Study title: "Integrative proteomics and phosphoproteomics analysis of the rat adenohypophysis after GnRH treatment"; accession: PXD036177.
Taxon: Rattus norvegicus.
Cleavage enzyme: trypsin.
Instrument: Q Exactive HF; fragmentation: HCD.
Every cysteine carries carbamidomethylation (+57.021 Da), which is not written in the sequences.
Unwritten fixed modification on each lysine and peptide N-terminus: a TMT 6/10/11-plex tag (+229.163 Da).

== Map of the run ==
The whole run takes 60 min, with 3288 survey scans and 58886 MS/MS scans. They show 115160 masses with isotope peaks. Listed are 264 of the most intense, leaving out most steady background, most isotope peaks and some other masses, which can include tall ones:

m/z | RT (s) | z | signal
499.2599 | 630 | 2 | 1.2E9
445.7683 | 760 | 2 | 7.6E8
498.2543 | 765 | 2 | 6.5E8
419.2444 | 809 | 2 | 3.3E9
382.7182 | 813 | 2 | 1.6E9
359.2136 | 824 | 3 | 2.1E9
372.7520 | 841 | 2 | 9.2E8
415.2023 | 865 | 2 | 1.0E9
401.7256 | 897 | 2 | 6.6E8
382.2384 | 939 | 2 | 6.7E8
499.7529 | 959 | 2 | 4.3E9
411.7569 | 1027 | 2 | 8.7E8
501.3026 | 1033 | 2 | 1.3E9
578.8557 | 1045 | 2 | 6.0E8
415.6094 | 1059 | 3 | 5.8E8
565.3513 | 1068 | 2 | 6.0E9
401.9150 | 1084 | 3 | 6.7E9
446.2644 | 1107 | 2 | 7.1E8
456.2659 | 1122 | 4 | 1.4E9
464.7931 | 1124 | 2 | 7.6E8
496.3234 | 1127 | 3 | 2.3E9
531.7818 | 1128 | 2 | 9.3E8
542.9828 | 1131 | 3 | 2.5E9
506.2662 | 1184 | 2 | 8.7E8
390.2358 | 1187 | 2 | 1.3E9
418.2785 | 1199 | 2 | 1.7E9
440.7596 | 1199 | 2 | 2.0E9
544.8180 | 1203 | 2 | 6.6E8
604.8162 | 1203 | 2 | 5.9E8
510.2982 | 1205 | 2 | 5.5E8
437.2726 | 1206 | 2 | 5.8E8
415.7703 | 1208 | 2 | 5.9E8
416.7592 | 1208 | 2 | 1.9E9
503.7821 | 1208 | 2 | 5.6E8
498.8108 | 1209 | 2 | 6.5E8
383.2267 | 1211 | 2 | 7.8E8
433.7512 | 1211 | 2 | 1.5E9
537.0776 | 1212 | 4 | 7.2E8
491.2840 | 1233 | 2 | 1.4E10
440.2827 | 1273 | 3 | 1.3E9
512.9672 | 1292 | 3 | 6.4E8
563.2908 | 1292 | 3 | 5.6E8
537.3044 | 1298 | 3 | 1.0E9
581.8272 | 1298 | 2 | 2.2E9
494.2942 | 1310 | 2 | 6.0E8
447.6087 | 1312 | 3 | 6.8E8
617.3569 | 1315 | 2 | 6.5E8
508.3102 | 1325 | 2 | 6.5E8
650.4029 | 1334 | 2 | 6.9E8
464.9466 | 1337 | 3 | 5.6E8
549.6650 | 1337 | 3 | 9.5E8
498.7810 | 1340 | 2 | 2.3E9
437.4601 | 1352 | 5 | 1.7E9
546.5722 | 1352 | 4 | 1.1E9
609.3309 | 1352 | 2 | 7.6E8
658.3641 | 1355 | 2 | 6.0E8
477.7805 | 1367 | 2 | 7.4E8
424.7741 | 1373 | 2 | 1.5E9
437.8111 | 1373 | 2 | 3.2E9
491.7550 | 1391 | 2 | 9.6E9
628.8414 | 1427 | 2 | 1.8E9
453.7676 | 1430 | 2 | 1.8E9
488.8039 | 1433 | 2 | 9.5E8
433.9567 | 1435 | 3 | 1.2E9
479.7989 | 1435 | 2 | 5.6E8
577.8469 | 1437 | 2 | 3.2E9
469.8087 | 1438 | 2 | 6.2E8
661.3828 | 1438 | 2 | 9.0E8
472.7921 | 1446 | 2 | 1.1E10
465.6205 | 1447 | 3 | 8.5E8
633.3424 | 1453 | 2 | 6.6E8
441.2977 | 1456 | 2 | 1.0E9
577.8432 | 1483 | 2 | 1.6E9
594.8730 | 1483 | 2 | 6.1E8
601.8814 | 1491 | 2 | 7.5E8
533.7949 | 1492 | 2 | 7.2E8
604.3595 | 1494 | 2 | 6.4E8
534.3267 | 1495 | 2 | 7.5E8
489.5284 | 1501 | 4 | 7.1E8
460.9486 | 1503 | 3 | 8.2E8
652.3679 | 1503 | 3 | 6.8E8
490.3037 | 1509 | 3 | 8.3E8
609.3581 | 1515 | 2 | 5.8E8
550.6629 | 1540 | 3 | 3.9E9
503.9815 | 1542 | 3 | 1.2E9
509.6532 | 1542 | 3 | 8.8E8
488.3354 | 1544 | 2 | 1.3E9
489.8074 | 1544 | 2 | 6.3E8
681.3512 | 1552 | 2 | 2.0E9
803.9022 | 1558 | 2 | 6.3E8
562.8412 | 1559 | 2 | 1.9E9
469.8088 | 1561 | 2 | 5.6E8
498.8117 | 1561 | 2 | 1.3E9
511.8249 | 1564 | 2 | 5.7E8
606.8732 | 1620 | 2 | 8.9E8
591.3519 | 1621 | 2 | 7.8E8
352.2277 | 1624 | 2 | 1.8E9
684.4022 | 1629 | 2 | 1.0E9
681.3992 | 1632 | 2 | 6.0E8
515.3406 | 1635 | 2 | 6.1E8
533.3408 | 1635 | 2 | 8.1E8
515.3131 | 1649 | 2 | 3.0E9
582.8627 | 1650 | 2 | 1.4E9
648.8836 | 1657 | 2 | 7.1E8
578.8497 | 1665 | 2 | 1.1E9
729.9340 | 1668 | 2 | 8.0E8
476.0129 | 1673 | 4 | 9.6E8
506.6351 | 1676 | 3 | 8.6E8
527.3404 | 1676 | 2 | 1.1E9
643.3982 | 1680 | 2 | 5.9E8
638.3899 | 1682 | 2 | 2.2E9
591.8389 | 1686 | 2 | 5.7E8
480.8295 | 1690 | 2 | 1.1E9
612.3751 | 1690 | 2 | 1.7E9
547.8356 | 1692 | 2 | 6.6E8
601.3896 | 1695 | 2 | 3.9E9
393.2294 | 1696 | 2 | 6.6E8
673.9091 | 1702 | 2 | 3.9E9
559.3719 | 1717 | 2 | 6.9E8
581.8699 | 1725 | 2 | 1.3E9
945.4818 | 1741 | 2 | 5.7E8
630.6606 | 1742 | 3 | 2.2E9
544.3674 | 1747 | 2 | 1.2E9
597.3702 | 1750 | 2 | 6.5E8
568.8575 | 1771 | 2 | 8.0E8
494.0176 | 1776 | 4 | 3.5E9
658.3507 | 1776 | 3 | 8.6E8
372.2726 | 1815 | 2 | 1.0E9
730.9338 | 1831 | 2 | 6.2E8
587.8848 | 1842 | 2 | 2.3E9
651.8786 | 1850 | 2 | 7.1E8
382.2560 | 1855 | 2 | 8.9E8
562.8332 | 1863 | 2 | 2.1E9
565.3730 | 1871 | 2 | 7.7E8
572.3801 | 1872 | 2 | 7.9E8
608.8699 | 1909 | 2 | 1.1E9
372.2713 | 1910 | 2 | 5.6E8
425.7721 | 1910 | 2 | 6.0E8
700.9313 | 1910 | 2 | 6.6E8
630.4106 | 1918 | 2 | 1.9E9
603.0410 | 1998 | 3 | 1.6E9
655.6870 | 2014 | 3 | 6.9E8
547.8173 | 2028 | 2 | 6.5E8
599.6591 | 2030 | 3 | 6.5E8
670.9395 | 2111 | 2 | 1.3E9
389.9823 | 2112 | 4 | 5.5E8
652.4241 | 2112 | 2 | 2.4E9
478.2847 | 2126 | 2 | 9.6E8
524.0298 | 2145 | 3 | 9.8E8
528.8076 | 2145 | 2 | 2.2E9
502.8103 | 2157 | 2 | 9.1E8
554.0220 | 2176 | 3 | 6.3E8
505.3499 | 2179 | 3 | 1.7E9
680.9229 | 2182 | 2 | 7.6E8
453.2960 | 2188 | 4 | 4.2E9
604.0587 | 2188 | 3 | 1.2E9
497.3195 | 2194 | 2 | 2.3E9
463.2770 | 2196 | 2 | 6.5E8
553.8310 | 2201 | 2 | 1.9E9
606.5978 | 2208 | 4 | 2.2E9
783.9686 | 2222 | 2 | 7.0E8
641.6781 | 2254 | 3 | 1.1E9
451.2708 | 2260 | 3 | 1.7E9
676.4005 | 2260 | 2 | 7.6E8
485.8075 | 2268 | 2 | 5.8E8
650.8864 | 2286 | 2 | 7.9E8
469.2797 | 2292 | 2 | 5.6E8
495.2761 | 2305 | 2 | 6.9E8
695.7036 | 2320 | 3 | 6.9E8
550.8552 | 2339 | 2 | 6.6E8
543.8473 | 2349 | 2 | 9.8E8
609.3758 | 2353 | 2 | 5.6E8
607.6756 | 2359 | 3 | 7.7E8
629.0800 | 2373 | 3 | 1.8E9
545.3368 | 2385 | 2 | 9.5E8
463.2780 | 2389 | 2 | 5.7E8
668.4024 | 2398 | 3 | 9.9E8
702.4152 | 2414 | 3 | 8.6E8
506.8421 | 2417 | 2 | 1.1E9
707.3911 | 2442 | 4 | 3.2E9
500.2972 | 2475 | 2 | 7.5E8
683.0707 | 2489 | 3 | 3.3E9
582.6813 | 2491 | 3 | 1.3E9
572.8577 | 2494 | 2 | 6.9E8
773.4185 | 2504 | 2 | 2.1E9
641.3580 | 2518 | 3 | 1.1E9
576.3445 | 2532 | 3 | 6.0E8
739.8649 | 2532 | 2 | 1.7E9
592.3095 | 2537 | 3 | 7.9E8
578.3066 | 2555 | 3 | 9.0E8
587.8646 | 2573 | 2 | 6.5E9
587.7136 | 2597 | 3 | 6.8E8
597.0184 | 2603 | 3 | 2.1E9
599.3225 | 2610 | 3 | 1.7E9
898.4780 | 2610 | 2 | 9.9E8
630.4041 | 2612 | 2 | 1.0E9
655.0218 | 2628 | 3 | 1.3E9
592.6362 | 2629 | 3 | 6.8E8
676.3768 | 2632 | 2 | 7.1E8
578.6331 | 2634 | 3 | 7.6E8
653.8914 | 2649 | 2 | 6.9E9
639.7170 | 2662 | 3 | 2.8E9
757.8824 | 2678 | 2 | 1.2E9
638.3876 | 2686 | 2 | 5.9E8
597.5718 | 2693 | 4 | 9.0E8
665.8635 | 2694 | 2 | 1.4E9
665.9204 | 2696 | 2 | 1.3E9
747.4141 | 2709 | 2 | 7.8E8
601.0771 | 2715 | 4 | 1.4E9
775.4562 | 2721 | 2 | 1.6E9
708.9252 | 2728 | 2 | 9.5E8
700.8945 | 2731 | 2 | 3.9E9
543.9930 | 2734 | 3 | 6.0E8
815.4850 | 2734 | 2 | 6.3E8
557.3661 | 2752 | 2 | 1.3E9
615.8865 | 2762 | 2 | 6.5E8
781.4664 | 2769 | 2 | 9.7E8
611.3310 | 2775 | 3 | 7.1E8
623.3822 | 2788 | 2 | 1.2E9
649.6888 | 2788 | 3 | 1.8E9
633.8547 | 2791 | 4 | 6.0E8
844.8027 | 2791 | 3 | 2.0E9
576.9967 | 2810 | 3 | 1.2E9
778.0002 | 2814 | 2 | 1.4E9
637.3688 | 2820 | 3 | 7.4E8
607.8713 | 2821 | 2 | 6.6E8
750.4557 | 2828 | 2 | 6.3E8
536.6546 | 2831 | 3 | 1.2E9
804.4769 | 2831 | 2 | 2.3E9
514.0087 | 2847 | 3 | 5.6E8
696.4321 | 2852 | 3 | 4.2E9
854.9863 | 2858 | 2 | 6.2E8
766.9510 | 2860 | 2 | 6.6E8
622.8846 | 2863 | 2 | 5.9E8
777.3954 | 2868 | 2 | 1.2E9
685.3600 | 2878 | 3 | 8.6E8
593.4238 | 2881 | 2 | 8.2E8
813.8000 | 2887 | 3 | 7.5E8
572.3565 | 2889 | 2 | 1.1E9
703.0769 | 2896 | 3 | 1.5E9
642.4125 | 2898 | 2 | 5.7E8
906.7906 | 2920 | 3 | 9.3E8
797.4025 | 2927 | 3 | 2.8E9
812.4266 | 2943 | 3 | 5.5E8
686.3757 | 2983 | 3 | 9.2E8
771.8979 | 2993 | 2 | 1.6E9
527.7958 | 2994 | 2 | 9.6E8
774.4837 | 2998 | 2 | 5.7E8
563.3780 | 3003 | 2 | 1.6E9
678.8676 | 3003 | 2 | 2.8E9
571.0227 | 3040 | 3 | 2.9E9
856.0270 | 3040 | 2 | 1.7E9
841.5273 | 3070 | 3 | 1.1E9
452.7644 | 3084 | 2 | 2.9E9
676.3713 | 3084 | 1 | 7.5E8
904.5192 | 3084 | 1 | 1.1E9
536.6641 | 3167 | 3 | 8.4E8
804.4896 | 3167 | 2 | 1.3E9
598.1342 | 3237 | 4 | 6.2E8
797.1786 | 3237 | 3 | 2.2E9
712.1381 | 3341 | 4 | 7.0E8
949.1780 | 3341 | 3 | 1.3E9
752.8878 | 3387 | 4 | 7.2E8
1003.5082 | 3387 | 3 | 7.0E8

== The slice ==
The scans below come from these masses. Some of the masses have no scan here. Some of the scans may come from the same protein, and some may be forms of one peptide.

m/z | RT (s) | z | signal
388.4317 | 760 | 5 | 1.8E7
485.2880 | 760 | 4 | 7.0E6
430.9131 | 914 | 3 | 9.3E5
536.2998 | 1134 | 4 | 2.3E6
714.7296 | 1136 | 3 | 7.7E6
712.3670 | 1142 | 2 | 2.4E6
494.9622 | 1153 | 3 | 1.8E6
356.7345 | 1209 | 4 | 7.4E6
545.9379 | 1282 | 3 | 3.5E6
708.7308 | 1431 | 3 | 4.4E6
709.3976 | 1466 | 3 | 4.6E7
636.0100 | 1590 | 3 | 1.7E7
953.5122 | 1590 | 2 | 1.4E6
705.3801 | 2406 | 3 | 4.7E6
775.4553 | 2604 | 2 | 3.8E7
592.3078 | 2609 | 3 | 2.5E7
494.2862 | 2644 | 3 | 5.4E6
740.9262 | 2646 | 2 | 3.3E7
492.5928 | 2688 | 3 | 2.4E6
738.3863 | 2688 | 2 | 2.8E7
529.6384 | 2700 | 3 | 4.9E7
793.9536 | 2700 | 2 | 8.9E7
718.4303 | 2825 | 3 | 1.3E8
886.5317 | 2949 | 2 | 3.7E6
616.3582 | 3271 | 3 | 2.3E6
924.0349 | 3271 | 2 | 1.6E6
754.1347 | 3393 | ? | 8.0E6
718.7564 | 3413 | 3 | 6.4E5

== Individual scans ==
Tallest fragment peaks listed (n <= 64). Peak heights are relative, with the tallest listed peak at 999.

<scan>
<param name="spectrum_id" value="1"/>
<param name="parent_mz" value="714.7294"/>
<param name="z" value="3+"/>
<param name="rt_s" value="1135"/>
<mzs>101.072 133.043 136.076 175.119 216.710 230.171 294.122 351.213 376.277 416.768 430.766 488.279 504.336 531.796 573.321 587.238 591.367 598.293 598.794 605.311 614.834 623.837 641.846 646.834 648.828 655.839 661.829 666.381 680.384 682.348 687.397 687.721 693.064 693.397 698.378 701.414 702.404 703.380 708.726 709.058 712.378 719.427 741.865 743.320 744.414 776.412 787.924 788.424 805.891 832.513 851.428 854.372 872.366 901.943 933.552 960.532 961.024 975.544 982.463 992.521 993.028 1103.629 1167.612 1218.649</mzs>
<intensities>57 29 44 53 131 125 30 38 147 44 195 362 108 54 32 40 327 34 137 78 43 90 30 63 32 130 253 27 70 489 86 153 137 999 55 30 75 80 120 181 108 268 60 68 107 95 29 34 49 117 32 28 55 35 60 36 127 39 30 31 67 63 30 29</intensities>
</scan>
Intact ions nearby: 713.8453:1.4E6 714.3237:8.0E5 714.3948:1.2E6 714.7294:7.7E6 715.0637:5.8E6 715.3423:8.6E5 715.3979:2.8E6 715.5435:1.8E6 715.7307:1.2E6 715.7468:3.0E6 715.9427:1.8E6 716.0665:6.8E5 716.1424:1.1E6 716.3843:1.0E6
Top candidate: KGTDDSM[+15.9949]TLQSQK (prob. 99%)
Source protein: 18 kDa Sin3-associated polypeptide (Sap18, A0ABK0LBN4)
Peak labels:
m/z 376.277: y1
m/z 504.336: y2
m/z 591.367: y3
m/z 719.427: y4
m/z 832.513: y5
m/z 933.552: y6
m/z 1167.612: y8
m/z 430.766: b4^2
m/z 975.544: b5
m/z 488.279: b5^2
m/z 531.796: b6^2
m/z 605.311: b7^2
m/z 655.839: b8^2
m/z 712.378: b9^2
m/z 776.412: b10^2
m/z 701.414: y4-H2O
m/z 702.404: y4-NH3
m/z 351.213: y4-H2O^2
m/z 1103.629: y8-CH4SO
m/z 1218.649: y9-CH4SO
m/z 646.834: b8-H2O^2
m/z 703.380: b9-H2O^2
m/z 693.397: parent-CH4SO^3
m/z 708.726: parent-H2O^3
m/z 709.058: parent-NH3^3
m/z 101.072: immonium Q
m/z 230.171: whole tag

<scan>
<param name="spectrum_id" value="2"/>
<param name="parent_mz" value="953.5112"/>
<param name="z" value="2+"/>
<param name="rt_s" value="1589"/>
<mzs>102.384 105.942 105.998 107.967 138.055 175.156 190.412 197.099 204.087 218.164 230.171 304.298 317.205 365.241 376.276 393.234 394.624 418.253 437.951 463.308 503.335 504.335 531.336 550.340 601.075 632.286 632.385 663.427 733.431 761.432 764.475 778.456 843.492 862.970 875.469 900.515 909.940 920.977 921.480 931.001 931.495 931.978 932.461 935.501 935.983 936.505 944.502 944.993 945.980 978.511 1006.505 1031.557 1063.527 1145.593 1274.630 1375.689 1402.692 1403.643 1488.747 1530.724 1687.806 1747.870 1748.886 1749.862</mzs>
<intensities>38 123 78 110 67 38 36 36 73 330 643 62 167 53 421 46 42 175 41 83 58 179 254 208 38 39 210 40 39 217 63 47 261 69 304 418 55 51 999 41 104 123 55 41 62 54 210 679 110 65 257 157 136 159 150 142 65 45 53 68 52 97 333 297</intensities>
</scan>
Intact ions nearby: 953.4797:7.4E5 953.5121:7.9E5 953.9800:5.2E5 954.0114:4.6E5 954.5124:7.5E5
Top candidate: STLTENMGPNQQK (prob. 99%)
Source protein: E3 SUMO-protein ligase RanBP2 (Ranbp2, A0A8I5YC36)
Peak labels:
m/z 376.276: y1
m/z 504.335: y2
m/z 843.492: y5
m/z 900.515: y6
m/z 1031.557: y7
m/z 1145.593: y8
m/z 1375.689: y10
m/z 317.205: b1
m/z 418.253: b2
m/z 531.336: b3
m/z 632.385: b4
m/z 761.432: b5
m/z 875.469: b6
m/z 1006.505: b7
m/z 1063.527: b8
m/z 1274.630: b10
m/z 1402.692: b11
m/z 1530.724: b12
m/z 503.335: a3
m/z 733.431: a5
m/z 978.511: a7
m/z 944.502: parent-H2O^2
m/z 944.993: parent-NH3^2
m/z 230.171: whole tag

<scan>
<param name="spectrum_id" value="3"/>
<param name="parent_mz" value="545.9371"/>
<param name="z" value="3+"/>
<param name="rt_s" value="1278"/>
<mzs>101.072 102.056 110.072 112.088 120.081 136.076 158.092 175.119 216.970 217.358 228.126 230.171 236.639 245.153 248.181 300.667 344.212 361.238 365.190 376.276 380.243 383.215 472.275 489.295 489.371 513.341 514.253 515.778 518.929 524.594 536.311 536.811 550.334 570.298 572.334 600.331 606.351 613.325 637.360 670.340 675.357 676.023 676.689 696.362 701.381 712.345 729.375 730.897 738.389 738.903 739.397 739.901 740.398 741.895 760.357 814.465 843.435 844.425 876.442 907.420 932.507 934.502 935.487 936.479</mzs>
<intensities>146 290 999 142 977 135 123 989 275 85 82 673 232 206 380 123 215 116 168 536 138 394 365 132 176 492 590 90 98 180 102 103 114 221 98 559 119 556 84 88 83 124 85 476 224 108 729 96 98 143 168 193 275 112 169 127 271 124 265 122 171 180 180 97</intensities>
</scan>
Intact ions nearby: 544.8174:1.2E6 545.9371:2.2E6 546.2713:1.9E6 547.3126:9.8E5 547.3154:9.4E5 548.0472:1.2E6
Top candidate: NQQEFM[+15.9949]VMHAR (prob. 99%)
Source protein: Plasminogen receptor (KT) (Plgrkt, D4ACN8)
Peak labels:
m/z 175.119: y1
m/z 383.215: y3
m/z 514.253: y4
m/z 613.325: y5
m/z 760.357: y6
m/z 907.420: y7
m/z 344.212: b1
m/z 472.275: b2
m/z 600.331: b3
m/z 729.375: b4
m/z 876.442: b5
m/z 158.092: y1-NH3
m/z 696.362: y6-CH4SO
m/z 843.435: y7-CH4SO
m/z 712.345: b4-NH3
m/z 572.334: a3
m/z 701.381: a4
m/z 101.072: immonium Q
m/z 102.056: immonium E
m/z 110.072: immonium H
m/z 112.088: immonium R-NH3
m/z 120.081: immonium F
m/z 230.171: whole tag

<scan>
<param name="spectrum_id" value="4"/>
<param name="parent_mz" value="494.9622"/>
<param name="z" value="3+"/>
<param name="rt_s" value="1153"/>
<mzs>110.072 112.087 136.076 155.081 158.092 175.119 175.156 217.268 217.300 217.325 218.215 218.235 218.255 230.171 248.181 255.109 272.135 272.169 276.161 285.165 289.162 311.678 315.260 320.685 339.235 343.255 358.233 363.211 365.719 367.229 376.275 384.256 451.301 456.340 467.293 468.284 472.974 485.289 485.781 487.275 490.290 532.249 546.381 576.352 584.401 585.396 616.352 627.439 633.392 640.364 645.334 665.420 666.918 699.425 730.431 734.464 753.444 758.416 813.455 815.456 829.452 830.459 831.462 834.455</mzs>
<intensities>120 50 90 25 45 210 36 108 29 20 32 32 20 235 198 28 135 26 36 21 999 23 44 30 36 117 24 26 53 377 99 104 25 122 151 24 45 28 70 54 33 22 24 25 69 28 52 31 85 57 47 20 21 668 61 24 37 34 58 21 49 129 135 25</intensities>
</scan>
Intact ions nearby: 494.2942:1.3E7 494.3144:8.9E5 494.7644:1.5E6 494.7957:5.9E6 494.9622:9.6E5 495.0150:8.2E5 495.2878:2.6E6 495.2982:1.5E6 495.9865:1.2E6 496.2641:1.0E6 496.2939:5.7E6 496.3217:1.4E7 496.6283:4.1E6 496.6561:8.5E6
Top candidate: THTALPGAEK (prob. 90%)
Source protein: RCG43251 (Zfp703, A6IVY5)
Peak labels:
m/z 376.275: y1
m/z 576.352: y3
m/z 730.431: y5
m/z 365.719: y5^2
m/z 468.284: b2
m/z 285.165: b3^2
m/z 640.364: b4
m/z 320.685: b4^2
m/z 753.444: b5
m/z 616.352: y4-NH3
m/z 276.161: b3-H2O^2
m/z 311.678: b4-H2O^2
m/z 110.072: immonium H
m/z 230.171: whole tag

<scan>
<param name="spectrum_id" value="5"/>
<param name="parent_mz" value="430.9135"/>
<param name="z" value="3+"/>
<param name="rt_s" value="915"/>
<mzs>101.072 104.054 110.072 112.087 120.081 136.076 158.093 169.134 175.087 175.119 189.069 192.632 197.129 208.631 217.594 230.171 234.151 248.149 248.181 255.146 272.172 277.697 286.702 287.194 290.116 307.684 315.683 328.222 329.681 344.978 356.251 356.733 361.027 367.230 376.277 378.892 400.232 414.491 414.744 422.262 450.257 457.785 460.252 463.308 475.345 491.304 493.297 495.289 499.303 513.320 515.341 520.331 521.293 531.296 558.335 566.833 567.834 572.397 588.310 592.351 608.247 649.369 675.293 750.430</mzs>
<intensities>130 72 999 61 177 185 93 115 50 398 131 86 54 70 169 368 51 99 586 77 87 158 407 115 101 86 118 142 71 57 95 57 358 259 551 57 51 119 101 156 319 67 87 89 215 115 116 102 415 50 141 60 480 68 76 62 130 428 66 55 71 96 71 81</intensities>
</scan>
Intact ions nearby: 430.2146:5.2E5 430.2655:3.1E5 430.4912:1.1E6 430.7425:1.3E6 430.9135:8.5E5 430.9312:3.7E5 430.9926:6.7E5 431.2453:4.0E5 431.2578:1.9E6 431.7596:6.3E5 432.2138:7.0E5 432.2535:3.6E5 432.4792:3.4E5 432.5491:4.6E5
Top candidate: HQFGTDK (prob. 99%)
Source protein: SR-related and CTD-associated factor 4 (Scaf4, Q63627)
Peak labels:
m/z 376.277: y1
m/z 491.304: y2
m/z 592.351: y3
m/z 649.369: y4
m/z 367.230: b1
m/z 495.289: b2
m/z 248.149: b2^2
m/z 101.072: immonium Q
m/z 110.072: immonium H
m/z 120.081: immonium F
m/z 230.171: whole tag

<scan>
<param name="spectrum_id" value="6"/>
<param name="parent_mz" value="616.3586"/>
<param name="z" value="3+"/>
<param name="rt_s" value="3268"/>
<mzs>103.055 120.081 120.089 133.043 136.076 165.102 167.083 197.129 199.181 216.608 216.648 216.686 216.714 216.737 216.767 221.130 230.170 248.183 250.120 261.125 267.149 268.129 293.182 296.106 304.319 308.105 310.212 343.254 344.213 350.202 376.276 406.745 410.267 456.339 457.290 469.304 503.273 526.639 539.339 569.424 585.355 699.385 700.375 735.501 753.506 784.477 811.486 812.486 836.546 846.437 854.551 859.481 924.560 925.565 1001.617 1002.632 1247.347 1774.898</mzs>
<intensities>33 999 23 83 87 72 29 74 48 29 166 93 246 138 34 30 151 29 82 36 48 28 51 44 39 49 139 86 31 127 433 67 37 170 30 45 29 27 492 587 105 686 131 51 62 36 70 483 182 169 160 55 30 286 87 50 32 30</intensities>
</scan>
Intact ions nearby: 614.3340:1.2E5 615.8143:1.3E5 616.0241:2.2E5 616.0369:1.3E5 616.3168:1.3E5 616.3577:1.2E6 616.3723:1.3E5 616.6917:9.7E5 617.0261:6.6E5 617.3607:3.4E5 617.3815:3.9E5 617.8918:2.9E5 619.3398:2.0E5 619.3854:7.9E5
Top candidate: LLLPSTFFCYK (prob. 99%)
Source protein: E3 SUMO-protein ligase RanBP2 (Ranbp2, A0A8I5YC36)
Peak labels:
m/z 376.276: y1
m/z 539.339: y2
m/z 846.437: y4
m/z 343.254: b1
m/z 456.339: b2
m/z 569.424: b3
m/z 753.506: b5
m/z 854.551: b6
m/z 1001.617: b7
m/z 735.501: b5-H2O
m/z 836.546: b6-H2O
m/z 308.105: int(FC)
m/z 120.081: immonium F
m/z 133.043: immonium C(cam)
m/z 136.076: immonium Y
m/z 230.170: whole tag

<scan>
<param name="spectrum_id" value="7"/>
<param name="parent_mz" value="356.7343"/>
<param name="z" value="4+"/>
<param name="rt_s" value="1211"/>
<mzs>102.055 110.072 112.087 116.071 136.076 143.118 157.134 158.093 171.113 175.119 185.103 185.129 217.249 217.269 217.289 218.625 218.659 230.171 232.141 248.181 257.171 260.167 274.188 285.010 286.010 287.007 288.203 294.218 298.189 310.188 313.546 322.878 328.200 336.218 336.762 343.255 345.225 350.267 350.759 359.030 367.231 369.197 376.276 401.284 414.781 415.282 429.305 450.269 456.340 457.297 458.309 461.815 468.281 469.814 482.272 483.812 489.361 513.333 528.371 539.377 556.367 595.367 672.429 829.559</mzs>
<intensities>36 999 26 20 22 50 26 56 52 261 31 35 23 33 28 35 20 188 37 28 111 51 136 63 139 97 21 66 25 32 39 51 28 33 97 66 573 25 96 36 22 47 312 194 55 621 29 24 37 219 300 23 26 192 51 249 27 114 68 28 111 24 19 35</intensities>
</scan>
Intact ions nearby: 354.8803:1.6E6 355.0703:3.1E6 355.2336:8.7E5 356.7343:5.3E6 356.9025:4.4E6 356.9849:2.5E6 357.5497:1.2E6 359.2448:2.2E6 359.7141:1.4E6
Top candidate: KIEHLAVR (prob. 99%)
Source protein: E3 SUMO-protein ligase RanBP2 (Ranbp2, A0A8I5YC36)
Peak labels:
m/z 175.119: y1
m/z 274.188: y2
m/z 345.225: y3
m/z 458.309: y4
m/z 595.367: y5
m/z 298.189: y5^2
m/z 294.218: b1^2
m/z 350.759: b2^2
m/z 829.559: b3
m/z 415.282: b3^2
m/z 483.812: b4^2
m/z 322.878: b4^3
m/z 158.093: y1-NH3
m/z 328.200: y3-NH3
m/z 143.118: int(AV-CO)
m/z 157.134: int(LA-CO)
m/z 171.113: int(AV)
m/z 185.129: int(LA)
m/z 102.055: immonium E
m/z 110.072: immonium H
m/z 112.087: immonium R-NH3
m/z 230.171: whole tag

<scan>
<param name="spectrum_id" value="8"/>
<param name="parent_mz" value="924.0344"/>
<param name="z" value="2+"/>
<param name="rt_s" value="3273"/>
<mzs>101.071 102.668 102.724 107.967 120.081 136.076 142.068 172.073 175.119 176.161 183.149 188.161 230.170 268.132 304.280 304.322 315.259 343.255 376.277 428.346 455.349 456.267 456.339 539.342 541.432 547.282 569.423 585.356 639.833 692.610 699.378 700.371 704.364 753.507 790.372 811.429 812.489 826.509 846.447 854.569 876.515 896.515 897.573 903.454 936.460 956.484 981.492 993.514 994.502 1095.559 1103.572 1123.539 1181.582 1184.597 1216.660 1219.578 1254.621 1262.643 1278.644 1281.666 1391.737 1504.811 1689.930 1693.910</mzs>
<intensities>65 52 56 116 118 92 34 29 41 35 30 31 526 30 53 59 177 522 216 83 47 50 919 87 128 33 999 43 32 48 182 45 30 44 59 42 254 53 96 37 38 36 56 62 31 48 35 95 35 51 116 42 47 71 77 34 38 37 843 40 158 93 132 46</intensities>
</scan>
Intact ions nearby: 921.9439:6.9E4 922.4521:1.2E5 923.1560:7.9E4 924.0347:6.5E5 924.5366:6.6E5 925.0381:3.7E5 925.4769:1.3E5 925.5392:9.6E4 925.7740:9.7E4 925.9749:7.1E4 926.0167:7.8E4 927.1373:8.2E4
The same neutral mass as scan 6, at another charge and at about the same time. Shared peaks include scan 6's b1, b2, b3, b5, b6, y1, y2 and y4.
Top candidate: LLLPSTFFCYK (prob. 99%)
Source protein: E3 SUMO-protein ligase RanBP2 (Ranbp2, A0A8I5YC36)
Peak labels:
m/z 376.277: y1
m/z 539.342: y2
m/z 699.378: y3
m/z 846.447: y4
m/z 993.514: y5
m/z 1181.582: y7
m/z 1278.644: y8
m/z 639.833: y8^2
m/z 1391.737: y9
m/z 1504.811: y10
m/z 343.255: b1
m/z 456.339: b2
m/z 569.423: b3
m/z 753.507: b5
m/z 854.569: b6
m/z 315.259: a1
m/z 428.346: a2
m/z 541.432: a3
m/z 120.081: immonium F
m/z 136.076: immonium Y
m/z 230.170: whole tag

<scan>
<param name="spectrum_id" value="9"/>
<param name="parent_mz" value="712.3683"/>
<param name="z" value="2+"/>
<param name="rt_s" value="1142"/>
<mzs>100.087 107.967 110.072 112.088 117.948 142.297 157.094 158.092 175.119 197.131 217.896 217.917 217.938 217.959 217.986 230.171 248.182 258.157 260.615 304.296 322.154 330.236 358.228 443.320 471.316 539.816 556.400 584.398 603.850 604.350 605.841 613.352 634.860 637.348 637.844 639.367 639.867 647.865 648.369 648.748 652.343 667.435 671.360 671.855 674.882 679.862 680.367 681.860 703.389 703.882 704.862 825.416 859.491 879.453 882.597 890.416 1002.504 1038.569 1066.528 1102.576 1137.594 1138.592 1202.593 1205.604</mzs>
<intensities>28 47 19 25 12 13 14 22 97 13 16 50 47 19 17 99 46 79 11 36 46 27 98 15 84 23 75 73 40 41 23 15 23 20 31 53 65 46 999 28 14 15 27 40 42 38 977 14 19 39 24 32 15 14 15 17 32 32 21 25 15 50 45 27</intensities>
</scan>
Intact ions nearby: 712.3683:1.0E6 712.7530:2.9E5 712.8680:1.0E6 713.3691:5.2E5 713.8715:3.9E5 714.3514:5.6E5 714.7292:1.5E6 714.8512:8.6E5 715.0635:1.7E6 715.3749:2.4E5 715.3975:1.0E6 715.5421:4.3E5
Top candidate: QLIM[+15.9949]QNEM[+15.9949]R (prob. 90%)
Source protein: Plasminogen receptor (KT) (Plgrkt, D4ACN8)
Peak labels:
m/z 175.119: y1
m/z 322.154: y2
m/z 358.228: b1
m/z 471.316: b2
m/z 584.398: b3
m/z 859.491: b5
m/z 1102.576: b7
m/z 158.092: y1-NH3
m/z 258.157: y2-CH4SO
m/z 1002.504: y8-CH4SO
m/z 667.435: b4-CH4SO
m/z 330.236: a1
m/z 443.320: a2
m/z 556.400: a3
m/z 680.367: parent-CH4SO^2
m/z 112.088: immonium R-NH3
m/z 230.171: whole tag

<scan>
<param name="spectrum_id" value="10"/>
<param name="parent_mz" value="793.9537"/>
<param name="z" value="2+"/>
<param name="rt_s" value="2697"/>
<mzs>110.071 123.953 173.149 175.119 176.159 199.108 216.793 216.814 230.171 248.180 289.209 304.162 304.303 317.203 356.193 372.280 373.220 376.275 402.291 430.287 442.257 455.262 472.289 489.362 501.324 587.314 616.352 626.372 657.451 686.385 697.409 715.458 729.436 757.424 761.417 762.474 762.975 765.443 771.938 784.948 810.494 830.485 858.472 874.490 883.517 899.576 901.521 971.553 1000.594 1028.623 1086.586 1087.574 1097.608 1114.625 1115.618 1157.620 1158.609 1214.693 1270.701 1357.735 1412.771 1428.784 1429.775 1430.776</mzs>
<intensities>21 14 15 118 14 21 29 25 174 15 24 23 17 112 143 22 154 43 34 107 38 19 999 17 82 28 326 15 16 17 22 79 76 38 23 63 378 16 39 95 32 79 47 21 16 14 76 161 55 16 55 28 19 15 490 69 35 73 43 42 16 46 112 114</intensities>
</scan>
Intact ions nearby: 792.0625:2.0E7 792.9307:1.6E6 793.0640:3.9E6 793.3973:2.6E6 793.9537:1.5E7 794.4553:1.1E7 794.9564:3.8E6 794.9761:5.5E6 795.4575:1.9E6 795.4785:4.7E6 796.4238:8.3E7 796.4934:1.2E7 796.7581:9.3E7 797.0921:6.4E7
Top candidate: SLADLTAVDVPTR (prob. 99%)
Source protein: NADH dehydrogenase [ubiquinone] iron-sulfur protein 3, mitochondrial (Ndufs3, D3ZG43)
Peak labels:
m/z 175.119: y1
m/z 373.220: y3
m/z 472.289: y4
m/z 587.314: y5
m/z 686.385: y6
m/z 757.424: y7
m/z 858.472: y8
m/z 971.553: y9
m/z 1086.586: y10
m/z 1157.620: y11
m/z 1270.701: y12
m/z 317.203: b1
m/z 430.287: b2
m/z 501.324: b3
m/z 616.352: b4
m/z 729.436: b5
m/z 830.485: b6
m/z 901.521: b7
m/z 1000.594: b8
m/z 1115.618: b9
m/z 1214.693: b10
m/z 356.193: y3-NH3
m/z 455.262: y4-NH3
m/z 883.517: b7-H2O
m/z 1097.608: b9-H2O
m/z 289.209: a1
m/z 402.291: a2
m/z 784.948: parent-H2O^2
m/z 199.108: int(PT)
m/z 230.171: whole tag

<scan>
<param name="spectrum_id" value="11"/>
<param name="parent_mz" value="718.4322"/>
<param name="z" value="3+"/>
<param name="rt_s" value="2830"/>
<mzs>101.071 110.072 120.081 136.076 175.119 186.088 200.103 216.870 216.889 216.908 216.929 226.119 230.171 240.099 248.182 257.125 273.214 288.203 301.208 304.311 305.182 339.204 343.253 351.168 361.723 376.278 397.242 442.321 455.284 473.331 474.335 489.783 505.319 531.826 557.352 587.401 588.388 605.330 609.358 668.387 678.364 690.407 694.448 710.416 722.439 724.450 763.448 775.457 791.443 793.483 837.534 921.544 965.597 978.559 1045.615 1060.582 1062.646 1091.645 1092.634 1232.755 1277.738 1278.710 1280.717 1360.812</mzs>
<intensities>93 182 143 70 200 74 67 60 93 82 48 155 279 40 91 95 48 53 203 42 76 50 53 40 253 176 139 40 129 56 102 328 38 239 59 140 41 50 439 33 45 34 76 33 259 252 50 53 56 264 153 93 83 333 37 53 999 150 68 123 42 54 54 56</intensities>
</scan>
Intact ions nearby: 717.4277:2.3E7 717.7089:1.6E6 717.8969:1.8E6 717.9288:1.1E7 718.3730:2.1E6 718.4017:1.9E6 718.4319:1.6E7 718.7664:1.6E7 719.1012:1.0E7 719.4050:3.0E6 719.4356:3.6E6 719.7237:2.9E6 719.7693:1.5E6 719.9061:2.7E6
Top candidate: APGPGLAQGLPQLHSLVLR (prob. 99%)
Source protein: Leucine rich repeat containing 47 (Lrrc47, F1LT49)
Peak labels:
m/z 175.119: y1
m/z 288.203: y2
m/z 724.450: y6
m/z 837.534: y7
m/z 965.597: y8
m/z 1062.646: y9
m/z 531.826: y9^2
m/z 1232.755: y11
m/z 1360.812: y12
m/z 301.208: b1
m/z 455.284: b3
m/z 609.358: b5
m/z 722.439: b6
m/z 793.483: b7
m/z 921.544: b8
m/z 978.559: b9
m/z 1091.645: b10
m/z 1045.615: y9-NH3
m/z 273.214: a1
m/z 694.448: a6
m/z 186.088: int(QG)
m/z 200.103: int(AQ)
m/z 226.119: int(PQ)
m/z 257.125: int(AQG)
m/z 339.204: int(LPQ)
m/z 101.071: immonium Q
m/z 110.072: immonium H
m/z 230.171: whole tag

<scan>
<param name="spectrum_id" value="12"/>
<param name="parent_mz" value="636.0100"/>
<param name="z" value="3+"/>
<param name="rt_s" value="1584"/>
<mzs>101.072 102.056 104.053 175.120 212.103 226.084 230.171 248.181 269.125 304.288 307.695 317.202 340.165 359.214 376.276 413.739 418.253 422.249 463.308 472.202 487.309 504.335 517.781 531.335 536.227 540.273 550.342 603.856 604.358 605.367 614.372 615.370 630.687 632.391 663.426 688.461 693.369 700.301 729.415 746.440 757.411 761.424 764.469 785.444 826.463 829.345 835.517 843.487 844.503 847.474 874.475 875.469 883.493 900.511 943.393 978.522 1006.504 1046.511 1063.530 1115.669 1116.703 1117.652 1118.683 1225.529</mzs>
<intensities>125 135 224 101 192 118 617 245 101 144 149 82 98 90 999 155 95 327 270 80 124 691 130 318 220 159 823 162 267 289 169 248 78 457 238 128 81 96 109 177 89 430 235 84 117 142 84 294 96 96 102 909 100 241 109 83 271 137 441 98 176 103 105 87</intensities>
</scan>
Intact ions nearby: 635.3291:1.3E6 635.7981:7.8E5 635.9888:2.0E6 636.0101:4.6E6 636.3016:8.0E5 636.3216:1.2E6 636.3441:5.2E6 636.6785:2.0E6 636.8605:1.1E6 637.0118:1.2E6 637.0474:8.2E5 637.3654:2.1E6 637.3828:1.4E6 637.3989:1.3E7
The same neutral mass as scan 2, at another charge and at about the same time. The peaks in common include that scan's b5, b6, b7, b8, y1, y2, y5 and y6.
Top candidate: STLTENMGPNQQK (prob. 99%)
Source protein: E3 SUMO-protein ligase RanBP2 (Ranbp2, A0A8I5YC36)
Peak labels:
m/z 376.276: y1
m/z 504.335: y2
m/z 746.440: y4
m/z 843.487: y5
m/z 422.249: y5^2
m/z 900.511: y6
m/z 317.202: b1
m/z 418.253: b2
m/z 531.335: b3
m/z 632.391: b4
m/z 761.424: b5
m/z 875.469: b6
m/z 1006.504: b7
m/z 1063.530: b8
m/z 487.309: y2-NH3
m/z 615.370: y3-NH3
m/z 729.415: y4-NH3
m/z 826.463: y5-NH3
m/z 413.739: y5-NH3^2
m/z 883.493: y6-NH3
m/z 614.372: b4-H2O
m/z 1046.511: b8-NH3
m/z 847.474: a6
m/z 212.103: int(PN)
m/z 269.125: int(GPN)
m/z 340.165: int(PNQ)
m/z 101.072: immonium Q
m/z 102.056: immonium E
m/z 104.053: immonium M
m/z 230.171: whole tag
Probable second peptide in the scan: YM[+15.9949]CENQATISSK [z=3] - y2 463.308, b2 540.273, y3 550.342, y4 663.426, b3 700.301, y5 764.469, b4 829.345, b5 943.393

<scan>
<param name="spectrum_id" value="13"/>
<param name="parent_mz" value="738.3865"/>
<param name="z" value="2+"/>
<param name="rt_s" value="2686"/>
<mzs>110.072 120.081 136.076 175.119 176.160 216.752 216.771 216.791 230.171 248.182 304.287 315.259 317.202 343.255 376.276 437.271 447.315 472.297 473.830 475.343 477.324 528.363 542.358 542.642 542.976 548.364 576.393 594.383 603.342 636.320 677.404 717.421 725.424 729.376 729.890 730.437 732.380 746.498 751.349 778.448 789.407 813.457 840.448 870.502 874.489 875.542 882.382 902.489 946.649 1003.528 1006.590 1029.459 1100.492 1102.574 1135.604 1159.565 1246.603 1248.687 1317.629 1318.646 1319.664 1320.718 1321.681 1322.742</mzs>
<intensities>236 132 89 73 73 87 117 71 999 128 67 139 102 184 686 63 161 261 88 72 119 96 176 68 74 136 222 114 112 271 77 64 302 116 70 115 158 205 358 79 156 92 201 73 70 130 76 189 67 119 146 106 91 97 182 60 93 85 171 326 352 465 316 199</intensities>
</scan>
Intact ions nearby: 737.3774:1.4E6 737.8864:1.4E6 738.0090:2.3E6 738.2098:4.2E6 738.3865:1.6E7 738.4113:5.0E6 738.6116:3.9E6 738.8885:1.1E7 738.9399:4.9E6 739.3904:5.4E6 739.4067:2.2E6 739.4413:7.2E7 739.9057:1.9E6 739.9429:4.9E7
Top candidate: SGFDDMFAK (prob. 99%)
Source protein: E3 SUMO-protein ligase RanBP2 (Ranbp2, A0A8I5YC36)
Peak labels:
m/z 376.276: y1
m/z 447.315: y2
m/z 594.383: y3
m/z 725.424: y4
m/z 840.448: y5
m/z 1159.565: y8
m/z 317.202: b1
m/z 636.320: b4
m/z 751.349: b5
m/z 882.382: b6
m/z 1029.459: b7
m/z 1100.492: b8
m/z 729.376: parent-H2O^2
m/z 120.081: immonium F
m/z 230.171: whole tag

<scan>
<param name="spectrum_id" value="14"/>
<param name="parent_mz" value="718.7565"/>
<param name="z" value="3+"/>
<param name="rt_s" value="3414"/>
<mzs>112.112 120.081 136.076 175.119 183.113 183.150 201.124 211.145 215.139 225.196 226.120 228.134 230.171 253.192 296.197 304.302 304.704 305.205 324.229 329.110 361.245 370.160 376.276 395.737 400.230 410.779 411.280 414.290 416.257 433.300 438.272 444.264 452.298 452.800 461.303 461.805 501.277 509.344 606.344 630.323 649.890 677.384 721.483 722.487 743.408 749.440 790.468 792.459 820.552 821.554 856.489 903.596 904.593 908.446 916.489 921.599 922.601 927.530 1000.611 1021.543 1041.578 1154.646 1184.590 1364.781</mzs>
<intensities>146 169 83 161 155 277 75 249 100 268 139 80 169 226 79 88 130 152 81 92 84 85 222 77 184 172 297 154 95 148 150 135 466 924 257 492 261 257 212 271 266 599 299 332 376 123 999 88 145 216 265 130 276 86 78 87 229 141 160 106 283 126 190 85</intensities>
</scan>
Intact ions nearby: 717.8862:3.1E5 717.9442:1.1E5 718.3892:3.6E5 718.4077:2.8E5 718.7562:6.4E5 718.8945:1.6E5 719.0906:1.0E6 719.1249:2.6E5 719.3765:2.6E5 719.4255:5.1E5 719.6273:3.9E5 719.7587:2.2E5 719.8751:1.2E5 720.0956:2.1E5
Top candidate: TGAFALPILNALLETPQR (prob. 99%)
Source protein: Probable ATP-dependent RNA helicase DDX47 (Ddx47, G3V727)
Peak labels:
m/z 175.119: y1
m/z 400.230: y3
m/z 501.277: y4
m/z 630.323: y5
m/z 743.408: y6
m/z 856.489: y7
m/z 927.530: y8
m/z 1041.578: y9
m/z 1154.646: y10
m/z 1364.781: y12
m/z 606.344: b4
m/z 677.384: b5
m/z 790.468: b6
m/z 1000.611: b8
m/z 324.229: int(LPI)
m/z 438.272: int(PILN)
m/z 120.081: immonium F
m/z 230.171: whole tag

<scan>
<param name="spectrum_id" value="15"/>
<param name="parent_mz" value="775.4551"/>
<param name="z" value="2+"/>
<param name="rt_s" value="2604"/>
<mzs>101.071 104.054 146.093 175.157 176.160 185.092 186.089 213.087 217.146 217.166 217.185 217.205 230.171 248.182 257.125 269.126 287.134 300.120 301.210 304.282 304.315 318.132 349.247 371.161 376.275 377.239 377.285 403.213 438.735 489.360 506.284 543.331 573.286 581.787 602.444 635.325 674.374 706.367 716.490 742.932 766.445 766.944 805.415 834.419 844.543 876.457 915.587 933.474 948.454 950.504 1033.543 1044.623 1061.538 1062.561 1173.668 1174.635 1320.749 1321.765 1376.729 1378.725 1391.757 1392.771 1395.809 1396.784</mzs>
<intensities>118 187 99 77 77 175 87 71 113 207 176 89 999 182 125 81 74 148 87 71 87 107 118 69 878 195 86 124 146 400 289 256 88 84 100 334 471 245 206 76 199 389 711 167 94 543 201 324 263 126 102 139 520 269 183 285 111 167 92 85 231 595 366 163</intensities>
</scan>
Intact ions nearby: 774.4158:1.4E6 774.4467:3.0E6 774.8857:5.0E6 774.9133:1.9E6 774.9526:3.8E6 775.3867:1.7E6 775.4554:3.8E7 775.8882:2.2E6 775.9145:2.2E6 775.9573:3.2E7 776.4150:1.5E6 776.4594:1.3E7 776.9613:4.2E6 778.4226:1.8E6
Top candidate: FEEAQNILK (prob. 99%)
Source protein: E3 SUMO-protein ligase RanBP2 (Ranbp2, A0A8I5YC36)
Peak labels:
m/z 376.275: y1
m/z 489.360: y2
m/z 602.444: y3
m/z 716.490: y4
m/z 844.543: y5
m/z 915.587: y6
m/z 1044.623: y7
m/z 1173.668: y8
m/z 377.239: b1
m/z 506.284: b2
m/z 635.325: b3
m/z 706.367: b4
m/z 834.419: b5
m/z 948.454: b6
m/z 1061.538: b7
m/z 1174.635: b8
m/z 349.247: a1
m/z 766.445: parent-H2O^2
m/z 766.944: parent-NH3^2
m/z 101.071: immonium Q
m/z 230.171: whole tag

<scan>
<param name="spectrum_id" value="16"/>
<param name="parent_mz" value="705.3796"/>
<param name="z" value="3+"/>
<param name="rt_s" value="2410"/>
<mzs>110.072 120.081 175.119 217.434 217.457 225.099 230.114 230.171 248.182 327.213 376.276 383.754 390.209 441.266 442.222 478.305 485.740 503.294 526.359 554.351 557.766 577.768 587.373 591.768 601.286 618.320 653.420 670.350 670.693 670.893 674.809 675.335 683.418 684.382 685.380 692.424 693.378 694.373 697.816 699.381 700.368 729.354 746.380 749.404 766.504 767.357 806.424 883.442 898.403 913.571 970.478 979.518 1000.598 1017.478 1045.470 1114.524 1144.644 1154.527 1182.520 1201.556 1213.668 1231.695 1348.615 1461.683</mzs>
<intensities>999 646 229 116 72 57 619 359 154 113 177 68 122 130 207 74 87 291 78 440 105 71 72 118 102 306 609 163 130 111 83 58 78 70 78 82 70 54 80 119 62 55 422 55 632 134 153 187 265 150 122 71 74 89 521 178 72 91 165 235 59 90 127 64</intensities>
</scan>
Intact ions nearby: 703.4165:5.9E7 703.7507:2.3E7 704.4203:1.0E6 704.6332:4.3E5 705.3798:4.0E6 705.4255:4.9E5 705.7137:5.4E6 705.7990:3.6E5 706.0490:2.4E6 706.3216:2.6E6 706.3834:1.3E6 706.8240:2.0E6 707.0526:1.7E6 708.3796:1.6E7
Top candidate: PNIVLFSGSSHQDLSQR (prob. 99%)
Source protein: Ribose-phosphate pyrophosphokinase 2 (Prps2, P09330)
Peak labels:
m/z 175.119: y1
m/z 390.209: y3
m/z 503.294: y4
m/z 618.320: y5
m/z 746.380: y6
m/z 883.442: y7
m/z 442.222: y7^2
m/z 970.478: y8
m/z 485.740: y8^2
m/z 1114.524: y10
m/z 557.766: y10^2
m/z 1201.556: y11
m/z 601.286: y11^2
m/z 1348.615: y12
m/z 674.809: y12^2
m/z 441.266: b2
m/z 554.351: b3
m/z 653.420: b4
m/z 766.504: b5
m/z 913.571: b6
m/z 1000.598: b7
m/z 1231.695: b10
m/z 806.424: b13^2
m/z 729.354: y6-NH3
m/z 1213.668: b10-H2O
m/z 526.359: a3
m/z 699.381: parent-H2O^3
m/z 225.099: int(SH)
m/z 110.072: immonium H
m/z 120.081: immonium F
m/z 230.171: whole tag

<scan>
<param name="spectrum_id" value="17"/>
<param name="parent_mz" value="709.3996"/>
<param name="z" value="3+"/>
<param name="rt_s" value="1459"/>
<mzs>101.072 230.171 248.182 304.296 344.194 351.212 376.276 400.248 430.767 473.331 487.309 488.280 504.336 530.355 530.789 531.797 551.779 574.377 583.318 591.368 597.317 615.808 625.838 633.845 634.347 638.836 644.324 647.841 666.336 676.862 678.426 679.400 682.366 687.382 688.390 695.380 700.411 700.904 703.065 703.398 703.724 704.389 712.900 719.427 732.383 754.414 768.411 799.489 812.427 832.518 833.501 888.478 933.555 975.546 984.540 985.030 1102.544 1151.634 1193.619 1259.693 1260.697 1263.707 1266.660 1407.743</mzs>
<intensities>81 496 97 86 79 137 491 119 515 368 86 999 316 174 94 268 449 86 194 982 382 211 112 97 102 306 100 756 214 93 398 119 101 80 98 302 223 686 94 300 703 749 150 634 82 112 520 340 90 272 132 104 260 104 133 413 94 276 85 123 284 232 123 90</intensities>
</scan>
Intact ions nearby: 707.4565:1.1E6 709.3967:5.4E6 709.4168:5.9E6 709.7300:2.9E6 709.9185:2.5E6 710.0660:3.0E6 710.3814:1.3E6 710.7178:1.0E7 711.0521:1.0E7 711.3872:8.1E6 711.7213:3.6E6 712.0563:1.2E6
Relative to scan 1, this peptide measures about 15.99 Da lighter. Recurring here: that scan's b5^2, b6^2, y1, y2, y3, y4, y5 and y6. Shifted by that mass, divided by the ion's charge: that scan's b7^2 to 597.317, b8^2 to 647.841, b9^2 to 704.389, b10^2 to 768.411, y8 to 1151.634.
Top candidate: KGTDDSMTLQSQK (prob. 99%)
Source protein: 18 kDa Sin3-associated polypeptide (Sap18, A0ABK0LBN4)
Peak labels:
m/z 376.276: y1
m/z 504.336: y2
m/z 591.368: y3
m/z 719.427: y4
m/z 832.518: y5
m/z 933.555: y6
m/z 1151.634: y8
m/z 1266.660: y9
m/z 430.767: b4^2
m/z 975.546: b5
m/z 488.280: b5^2
m/z 531.797: b6^2
m/z 1193.619: b7
m/z 597.317: b7^2
m/z 647.841: b8^2
m/z 704.389: b9^2
m/z 768.411: b10^2
m/z 487.309: y2-NH3
m/z 351.212: y4-H2O^2
m/z 638.836: b8-H2O^2
m/z 695.380: b9-H2O^2
m/z 703.398: parent-H2O^3
m/z 703.724: parent-NH3^3
m/z 101.072: immonium Q
m/z 230.171: whole tag

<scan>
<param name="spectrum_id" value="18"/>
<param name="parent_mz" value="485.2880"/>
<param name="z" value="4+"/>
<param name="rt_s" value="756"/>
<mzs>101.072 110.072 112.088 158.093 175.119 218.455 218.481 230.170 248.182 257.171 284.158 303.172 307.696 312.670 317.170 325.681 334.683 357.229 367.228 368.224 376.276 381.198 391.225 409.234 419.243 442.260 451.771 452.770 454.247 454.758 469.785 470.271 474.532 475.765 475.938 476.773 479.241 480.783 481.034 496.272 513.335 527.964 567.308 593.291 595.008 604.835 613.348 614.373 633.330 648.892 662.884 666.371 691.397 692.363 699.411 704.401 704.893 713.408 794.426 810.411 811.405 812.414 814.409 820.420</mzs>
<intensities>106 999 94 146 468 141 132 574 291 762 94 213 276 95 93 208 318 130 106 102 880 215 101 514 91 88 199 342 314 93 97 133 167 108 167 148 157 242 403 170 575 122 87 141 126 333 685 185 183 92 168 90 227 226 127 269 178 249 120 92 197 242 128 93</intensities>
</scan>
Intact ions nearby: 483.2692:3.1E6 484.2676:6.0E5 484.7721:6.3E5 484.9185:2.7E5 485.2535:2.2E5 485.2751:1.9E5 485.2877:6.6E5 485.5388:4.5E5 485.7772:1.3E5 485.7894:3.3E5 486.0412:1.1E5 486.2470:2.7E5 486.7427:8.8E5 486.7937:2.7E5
Top candidate: RPTVRPSSDVTHK (prob. 90%)
Source protein: NADH dehydrogenase [ubiquinone] iron-sulfur protein 3, mitochondrial (Ndufs3, D3ZG43)
Peak labels:
m/z 376.276: y1
m/z 513.335: y2
m/z 257.171: y2^2
m/z 307.696: y3^2
m/z 357.229: y4^2
m/z 419.243: y9^3
m/z 613.348: b9^2
m/z 409.234: b9^3
m/z 662.884: b10^2
m/z 442.260: b10^3
m/z 713.408: b11^2
m/z 475.938: b11^3
m/z 604.835: b9-NH3^2
m/z 704.401: b11-H2O^2
m/z 704.893: b11-NH3^2
m/z 480.783: parent-H2O^4
m/z 481.034: parent-NH3^4
m/z 110.072: immonium H
m/z 112.088: immonium R-NH3
m/z 230.170: whole tag

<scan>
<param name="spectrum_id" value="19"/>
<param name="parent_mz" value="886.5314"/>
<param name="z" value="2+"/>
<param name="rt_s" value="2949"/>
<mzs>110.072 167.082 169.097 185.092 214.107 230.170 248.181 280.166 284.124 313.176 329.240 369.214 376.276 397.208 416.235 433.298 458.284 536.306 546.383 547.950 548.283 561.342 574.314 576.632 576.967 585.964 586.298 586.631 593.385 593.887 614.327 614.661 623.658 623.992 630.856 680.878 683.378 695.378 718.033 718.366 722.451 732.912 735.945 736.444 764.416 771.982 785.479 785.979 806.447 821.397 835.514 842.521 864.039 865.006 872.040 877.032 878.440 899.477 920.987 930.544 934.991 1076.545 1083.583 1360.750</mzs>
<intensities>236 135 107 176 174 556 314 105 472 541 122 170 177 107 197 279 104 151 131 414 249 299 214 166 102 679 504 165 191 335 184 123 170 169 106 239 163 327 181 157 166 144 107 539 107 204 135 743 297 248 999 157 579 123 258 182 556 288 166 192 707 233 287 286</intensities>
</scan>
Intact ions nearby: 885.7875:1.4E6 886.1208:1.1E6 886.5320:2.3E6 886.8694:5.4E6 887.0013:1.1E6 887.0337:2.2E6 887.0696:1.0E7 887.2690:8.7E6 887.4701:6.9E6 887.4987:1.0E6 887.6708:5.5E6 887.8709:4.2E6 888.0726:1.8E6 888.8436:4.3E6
Top candidate: ADLVTLPPYVTVVR (prob. 60%)
Source protein: Leucine rich repeat containing 47 (Lrrc47, F1LT49), if the peptide is right
Peak labels:
m/z 736.444: y6
m/z 930.544: y8
m/z 416.235: b2
m/z 842.521: b6
m/z 230.170: whole tag

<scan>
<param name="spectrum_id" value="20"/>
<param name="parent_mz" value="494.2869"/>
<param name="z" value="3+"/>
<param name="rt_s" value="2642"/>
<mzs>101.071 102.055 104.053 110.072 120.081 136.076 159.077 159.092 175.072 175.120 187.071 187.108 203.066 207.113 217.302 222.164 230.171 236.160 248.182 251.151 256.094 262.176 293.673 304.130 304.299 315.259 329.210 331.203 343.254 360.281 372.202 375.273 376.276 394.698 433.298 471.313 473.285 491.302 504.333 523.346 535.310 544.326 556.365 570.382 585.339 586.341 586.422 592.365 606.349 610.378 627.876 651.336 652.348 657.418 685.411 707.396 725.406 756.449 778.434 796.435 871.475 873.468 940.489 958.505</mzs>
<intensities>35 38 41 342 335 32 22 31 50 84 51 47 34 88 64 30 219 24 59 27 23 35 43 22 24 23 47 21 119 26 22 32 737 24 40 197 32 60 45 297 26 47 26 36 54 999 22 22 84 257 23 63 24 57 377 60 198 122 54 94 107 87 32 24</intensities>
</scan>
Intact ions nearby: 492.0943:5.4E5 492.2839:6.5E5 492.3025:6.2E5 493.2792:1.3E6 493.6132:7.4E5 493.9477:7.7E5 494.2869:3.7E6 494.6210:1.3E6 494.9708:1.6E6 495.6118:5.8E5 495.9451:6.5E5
Top candidate: LQDVADSFK (prob. 99%)
Source protein: E3 SUMO-protein ligase RanBP2 (Ranbp2, A0A8I5YC36)
Peak labels:
m/z 376.276: y1
m/z 523.346: y2
m/z 262.176: y2^2
m/z 610.378: y3
m/z 725.406: y4
m/z 796.435: y5
m/z 343.254: b1
m/z 471.313: b2
m/z 586.341: b3
m/z 685.411: b4
m/z 756.449: b5
m/z 871.475: b6
m/z 958.505: b7
m/z 592.365: y3-H2O
m/z 707.396: y4-H2O
m/z 778.434: y5-H2O
m/z 940.489: b7-H2O
m/z 315.259: a1
m/z 657.418: a4
m/z 159.077: int(AD-CO)
m/z 175.072: int(DS-CO)
m/z 187.071: int(AD)
m/z 203.066: int(DS)
m/z 101.071: immonium Q
m/z 120.081: immonium F
m/z 230.171: whole tag

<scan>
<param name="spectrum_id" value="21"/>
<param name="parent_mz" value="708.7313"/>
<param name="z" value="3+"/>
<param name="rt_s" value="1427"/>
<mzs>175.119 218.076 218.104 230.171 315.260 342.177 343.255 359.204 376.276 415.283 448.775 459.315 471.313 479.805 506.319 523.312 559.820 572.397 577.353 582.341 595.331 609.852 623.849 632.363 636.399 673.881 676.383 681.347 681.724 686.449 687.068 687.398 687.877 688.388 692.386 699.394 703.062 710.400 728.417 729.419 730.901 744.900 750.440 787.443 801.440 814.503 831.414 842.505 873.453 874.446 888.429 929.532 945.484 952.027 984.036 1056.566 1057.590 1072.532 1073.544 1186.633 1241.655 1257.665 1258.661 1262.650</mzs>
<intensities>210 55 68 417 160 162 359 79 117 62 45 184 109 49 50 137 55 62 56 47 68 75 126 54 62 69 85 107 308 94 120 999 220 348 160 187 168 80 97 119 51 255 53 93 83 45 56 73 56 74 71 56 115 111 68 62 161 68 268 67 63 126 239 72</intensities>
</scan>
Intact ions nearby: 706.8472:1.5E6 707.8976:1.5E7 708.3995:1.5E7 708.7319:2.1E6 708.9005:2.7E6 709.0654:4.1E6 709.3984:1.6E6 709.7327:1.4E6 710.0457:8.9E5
Top candidate: KIEECQQNIM[+15.9949]K (prob. 99%)
Source protein: E3 SUMO-protein ligase RanBP2 (Ranbp2, A0A8I5YC36)
Peak labels:
m/z 376.276: y1
m/z 523.312: y2
m/z 636.399: y3
m/z 750.440: y4
m/z 415.283: b3^2
m/z 479.805: b4^2
m/z 559.820: b5^2
m/z 623.849: b6^2
m/z 687.877: b7^2
m/z 744.900: b8^2
m/z 801.440: b9^2
m/z 459.315: y2-CH4SO
m/z 572.397: y3-CH4SO
m/z 814.503: y5-CH4SO
m/z 687.398: parent-CH4SO^3
m/z 703.062: parent-NH3^3
m/z 230.171: whole tag

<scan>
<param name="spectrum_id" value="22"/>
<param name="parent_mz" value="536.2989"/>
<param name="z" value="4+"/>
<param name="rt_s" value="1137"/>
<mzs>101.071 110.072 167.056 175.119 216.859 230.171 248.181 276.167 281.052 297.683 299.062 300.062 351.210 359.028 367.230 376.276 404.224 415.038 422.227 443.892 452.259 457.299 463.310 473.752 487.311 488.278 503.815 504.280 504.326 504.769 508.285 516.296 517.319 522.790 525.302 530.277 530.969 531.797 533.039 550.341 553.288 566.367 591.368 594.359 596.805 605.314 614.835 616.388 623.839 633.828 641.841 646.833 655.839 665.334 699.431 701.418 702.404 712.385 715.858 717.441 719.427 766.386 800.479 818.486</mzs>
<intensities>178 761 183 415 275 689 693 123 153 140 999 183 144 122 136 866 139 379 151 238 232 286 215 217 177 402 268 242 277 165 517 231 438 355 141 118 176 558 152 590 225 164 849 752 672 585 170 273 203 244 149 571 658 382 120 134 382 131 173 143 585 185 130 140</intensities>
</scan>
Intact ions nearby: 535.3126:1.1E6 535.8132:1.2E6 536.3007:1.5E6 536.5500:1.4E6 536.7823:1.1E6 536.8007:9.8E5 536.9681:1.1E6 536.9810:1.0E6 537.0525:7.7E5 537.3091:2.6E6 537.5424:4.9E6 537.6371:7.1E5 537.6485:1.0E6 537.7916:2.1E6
Same neutral mass as scan 1, in a different charge state and at about the same time. Shared peaks include scan 1's b5^2, b6^2, b7^2, b8^2, b9^2, y1, y3 and y4.
Top candidate: KGTDDSM[+15.9949]TLQSQK (prob. 99%)
Source protein: 18 kDa Sin3-associated polypeptide (Sap18, A0ABK0LBN4)
Peak labels:
m/z 376.276: y1
m/z 591.368: y3
m/z 719.427: y4
m/z 488.278: b5^2
m/z 531.797: b6^2
m/z 605.314: b7^2
m/z 655.839: b8^2
m/z 712.385: b9^2
m/z 487.311: y2-NH3
m/z 701.418: y4-H2O
m/z 702.404: y4-NH3
m/z 351.210: y4-H2O^2
m/z 522.790: b6-H2O^2
m/z 596.805: b7-NH3^2
m/z 646.833: b8-H2O^2
m/z 101.071: immonium Q
m/z 230.171: whole tag

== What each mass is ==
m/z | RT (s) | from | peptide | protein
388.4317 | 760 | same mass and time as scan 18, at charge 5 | RPTVRPSSDVTHK | Ndufs3
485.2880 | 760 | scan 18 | RPTVRPSSDVTHK | Ndufs3
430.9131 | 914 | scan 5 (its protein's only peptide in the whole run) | HQFGTDK | Scaf4 (rests on one peptide)
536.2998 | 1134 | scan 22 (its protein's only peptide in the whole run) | KGTDDSM[+15.9949]TLQSQK | Sap18 (rests on one peptide)
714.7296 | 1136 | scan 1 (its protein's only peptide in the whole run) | KGTDDSM[+15.9949]TLQSQK | Sap18 (rests on one peptide)
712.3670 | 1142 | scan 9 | QLIM[+15.9949]QNEM[+15.9949]R | Plgrkt
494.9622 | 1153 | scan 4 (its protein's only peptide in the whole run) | THTALPGAEK | Zfp703 (rests on one peptide)
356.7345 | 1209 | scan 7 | KIEHLAVR | Ranbp2
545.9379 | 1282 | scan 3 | NQQEFM[+15.9949]VMHAR | Plgrkt
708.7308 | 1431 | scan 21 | KIEECQQNIM[+15.9949]K | Ranbp2
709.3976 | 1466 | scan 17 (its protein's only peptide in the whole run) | KGTDDSMTLQSQK | Sap18 (rests on one peptide)
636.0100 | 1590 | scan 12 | STLTENMGPNQQK | Ranbp2
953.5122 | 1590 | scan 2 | STLTENMGPNQQK | Ranbp2
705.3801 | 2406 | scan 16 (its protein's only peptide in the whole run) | PNIVLFSGSSHQDLSQR | Prps2 (rests on one peptide)
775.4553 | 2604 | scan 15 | FEEAQNILK | Ranbp2
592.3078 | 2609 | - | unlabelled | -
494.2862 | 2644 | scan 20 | LQDVADSFK | Ranbp2
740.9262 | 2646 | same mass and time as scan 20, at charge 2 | LQDVADSFK | Ranbp2
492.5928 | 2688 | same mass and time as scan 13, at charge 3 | SGFDDMFAK | Ranbp2
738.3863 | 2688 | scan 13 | SGFDDMFAK | Ranbp2
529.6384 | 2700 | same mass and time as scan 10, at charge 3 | SLADLTAVDVPTR | Ndufs3
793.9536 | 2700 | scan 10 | SLADLTAVDVPTR | Ndufs3
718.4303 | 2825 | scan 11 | APGPGLAQGLPQLHSLVLR | Lrrc47
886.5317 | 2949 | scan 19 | ADLVTLPPYVTVVR (uncertain) | Lrrc47, if the peptide is right
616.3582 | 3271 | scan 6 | LLLPSTFFCYK | Ranbp2
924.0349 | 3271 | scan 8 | LLLPSTFFCYK | Ranbp2
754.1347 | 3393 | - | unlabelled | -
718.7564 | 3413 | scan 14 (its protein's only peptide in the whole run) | TGAFALPILNALLETPQR | Ddx47 (rests on one peptide)

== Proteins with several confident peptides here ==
- Scans 2, 6, 7, 8, 12, 13, 15, 20 and 21: 7 peptides of E3 SUMO-protein ligase RanBP2 (Ranbp2, A0A8I5YC36). These scans cover residues 1103-1115, 1292-1300, 1524-1532, 2290-2297, 2300-2308, 2549-2559 and 2926-2936 of its 3114 residues.
- Scans 3 and 9: 2 peptides of Plasminogen receptor (KT) (Plgrkt, D4ACN8). These scans cover residues 15-25 and 31-39 of its 147 residues.
- Scans 10 and 18: 2 peptides of NADH dehydrogenase [ubiquinone] iron-sulfur protein 3, mitochondrial (Ndufs3, D3ZG43). These scans cover residues 125-137 and 191-203 of its 345 residues.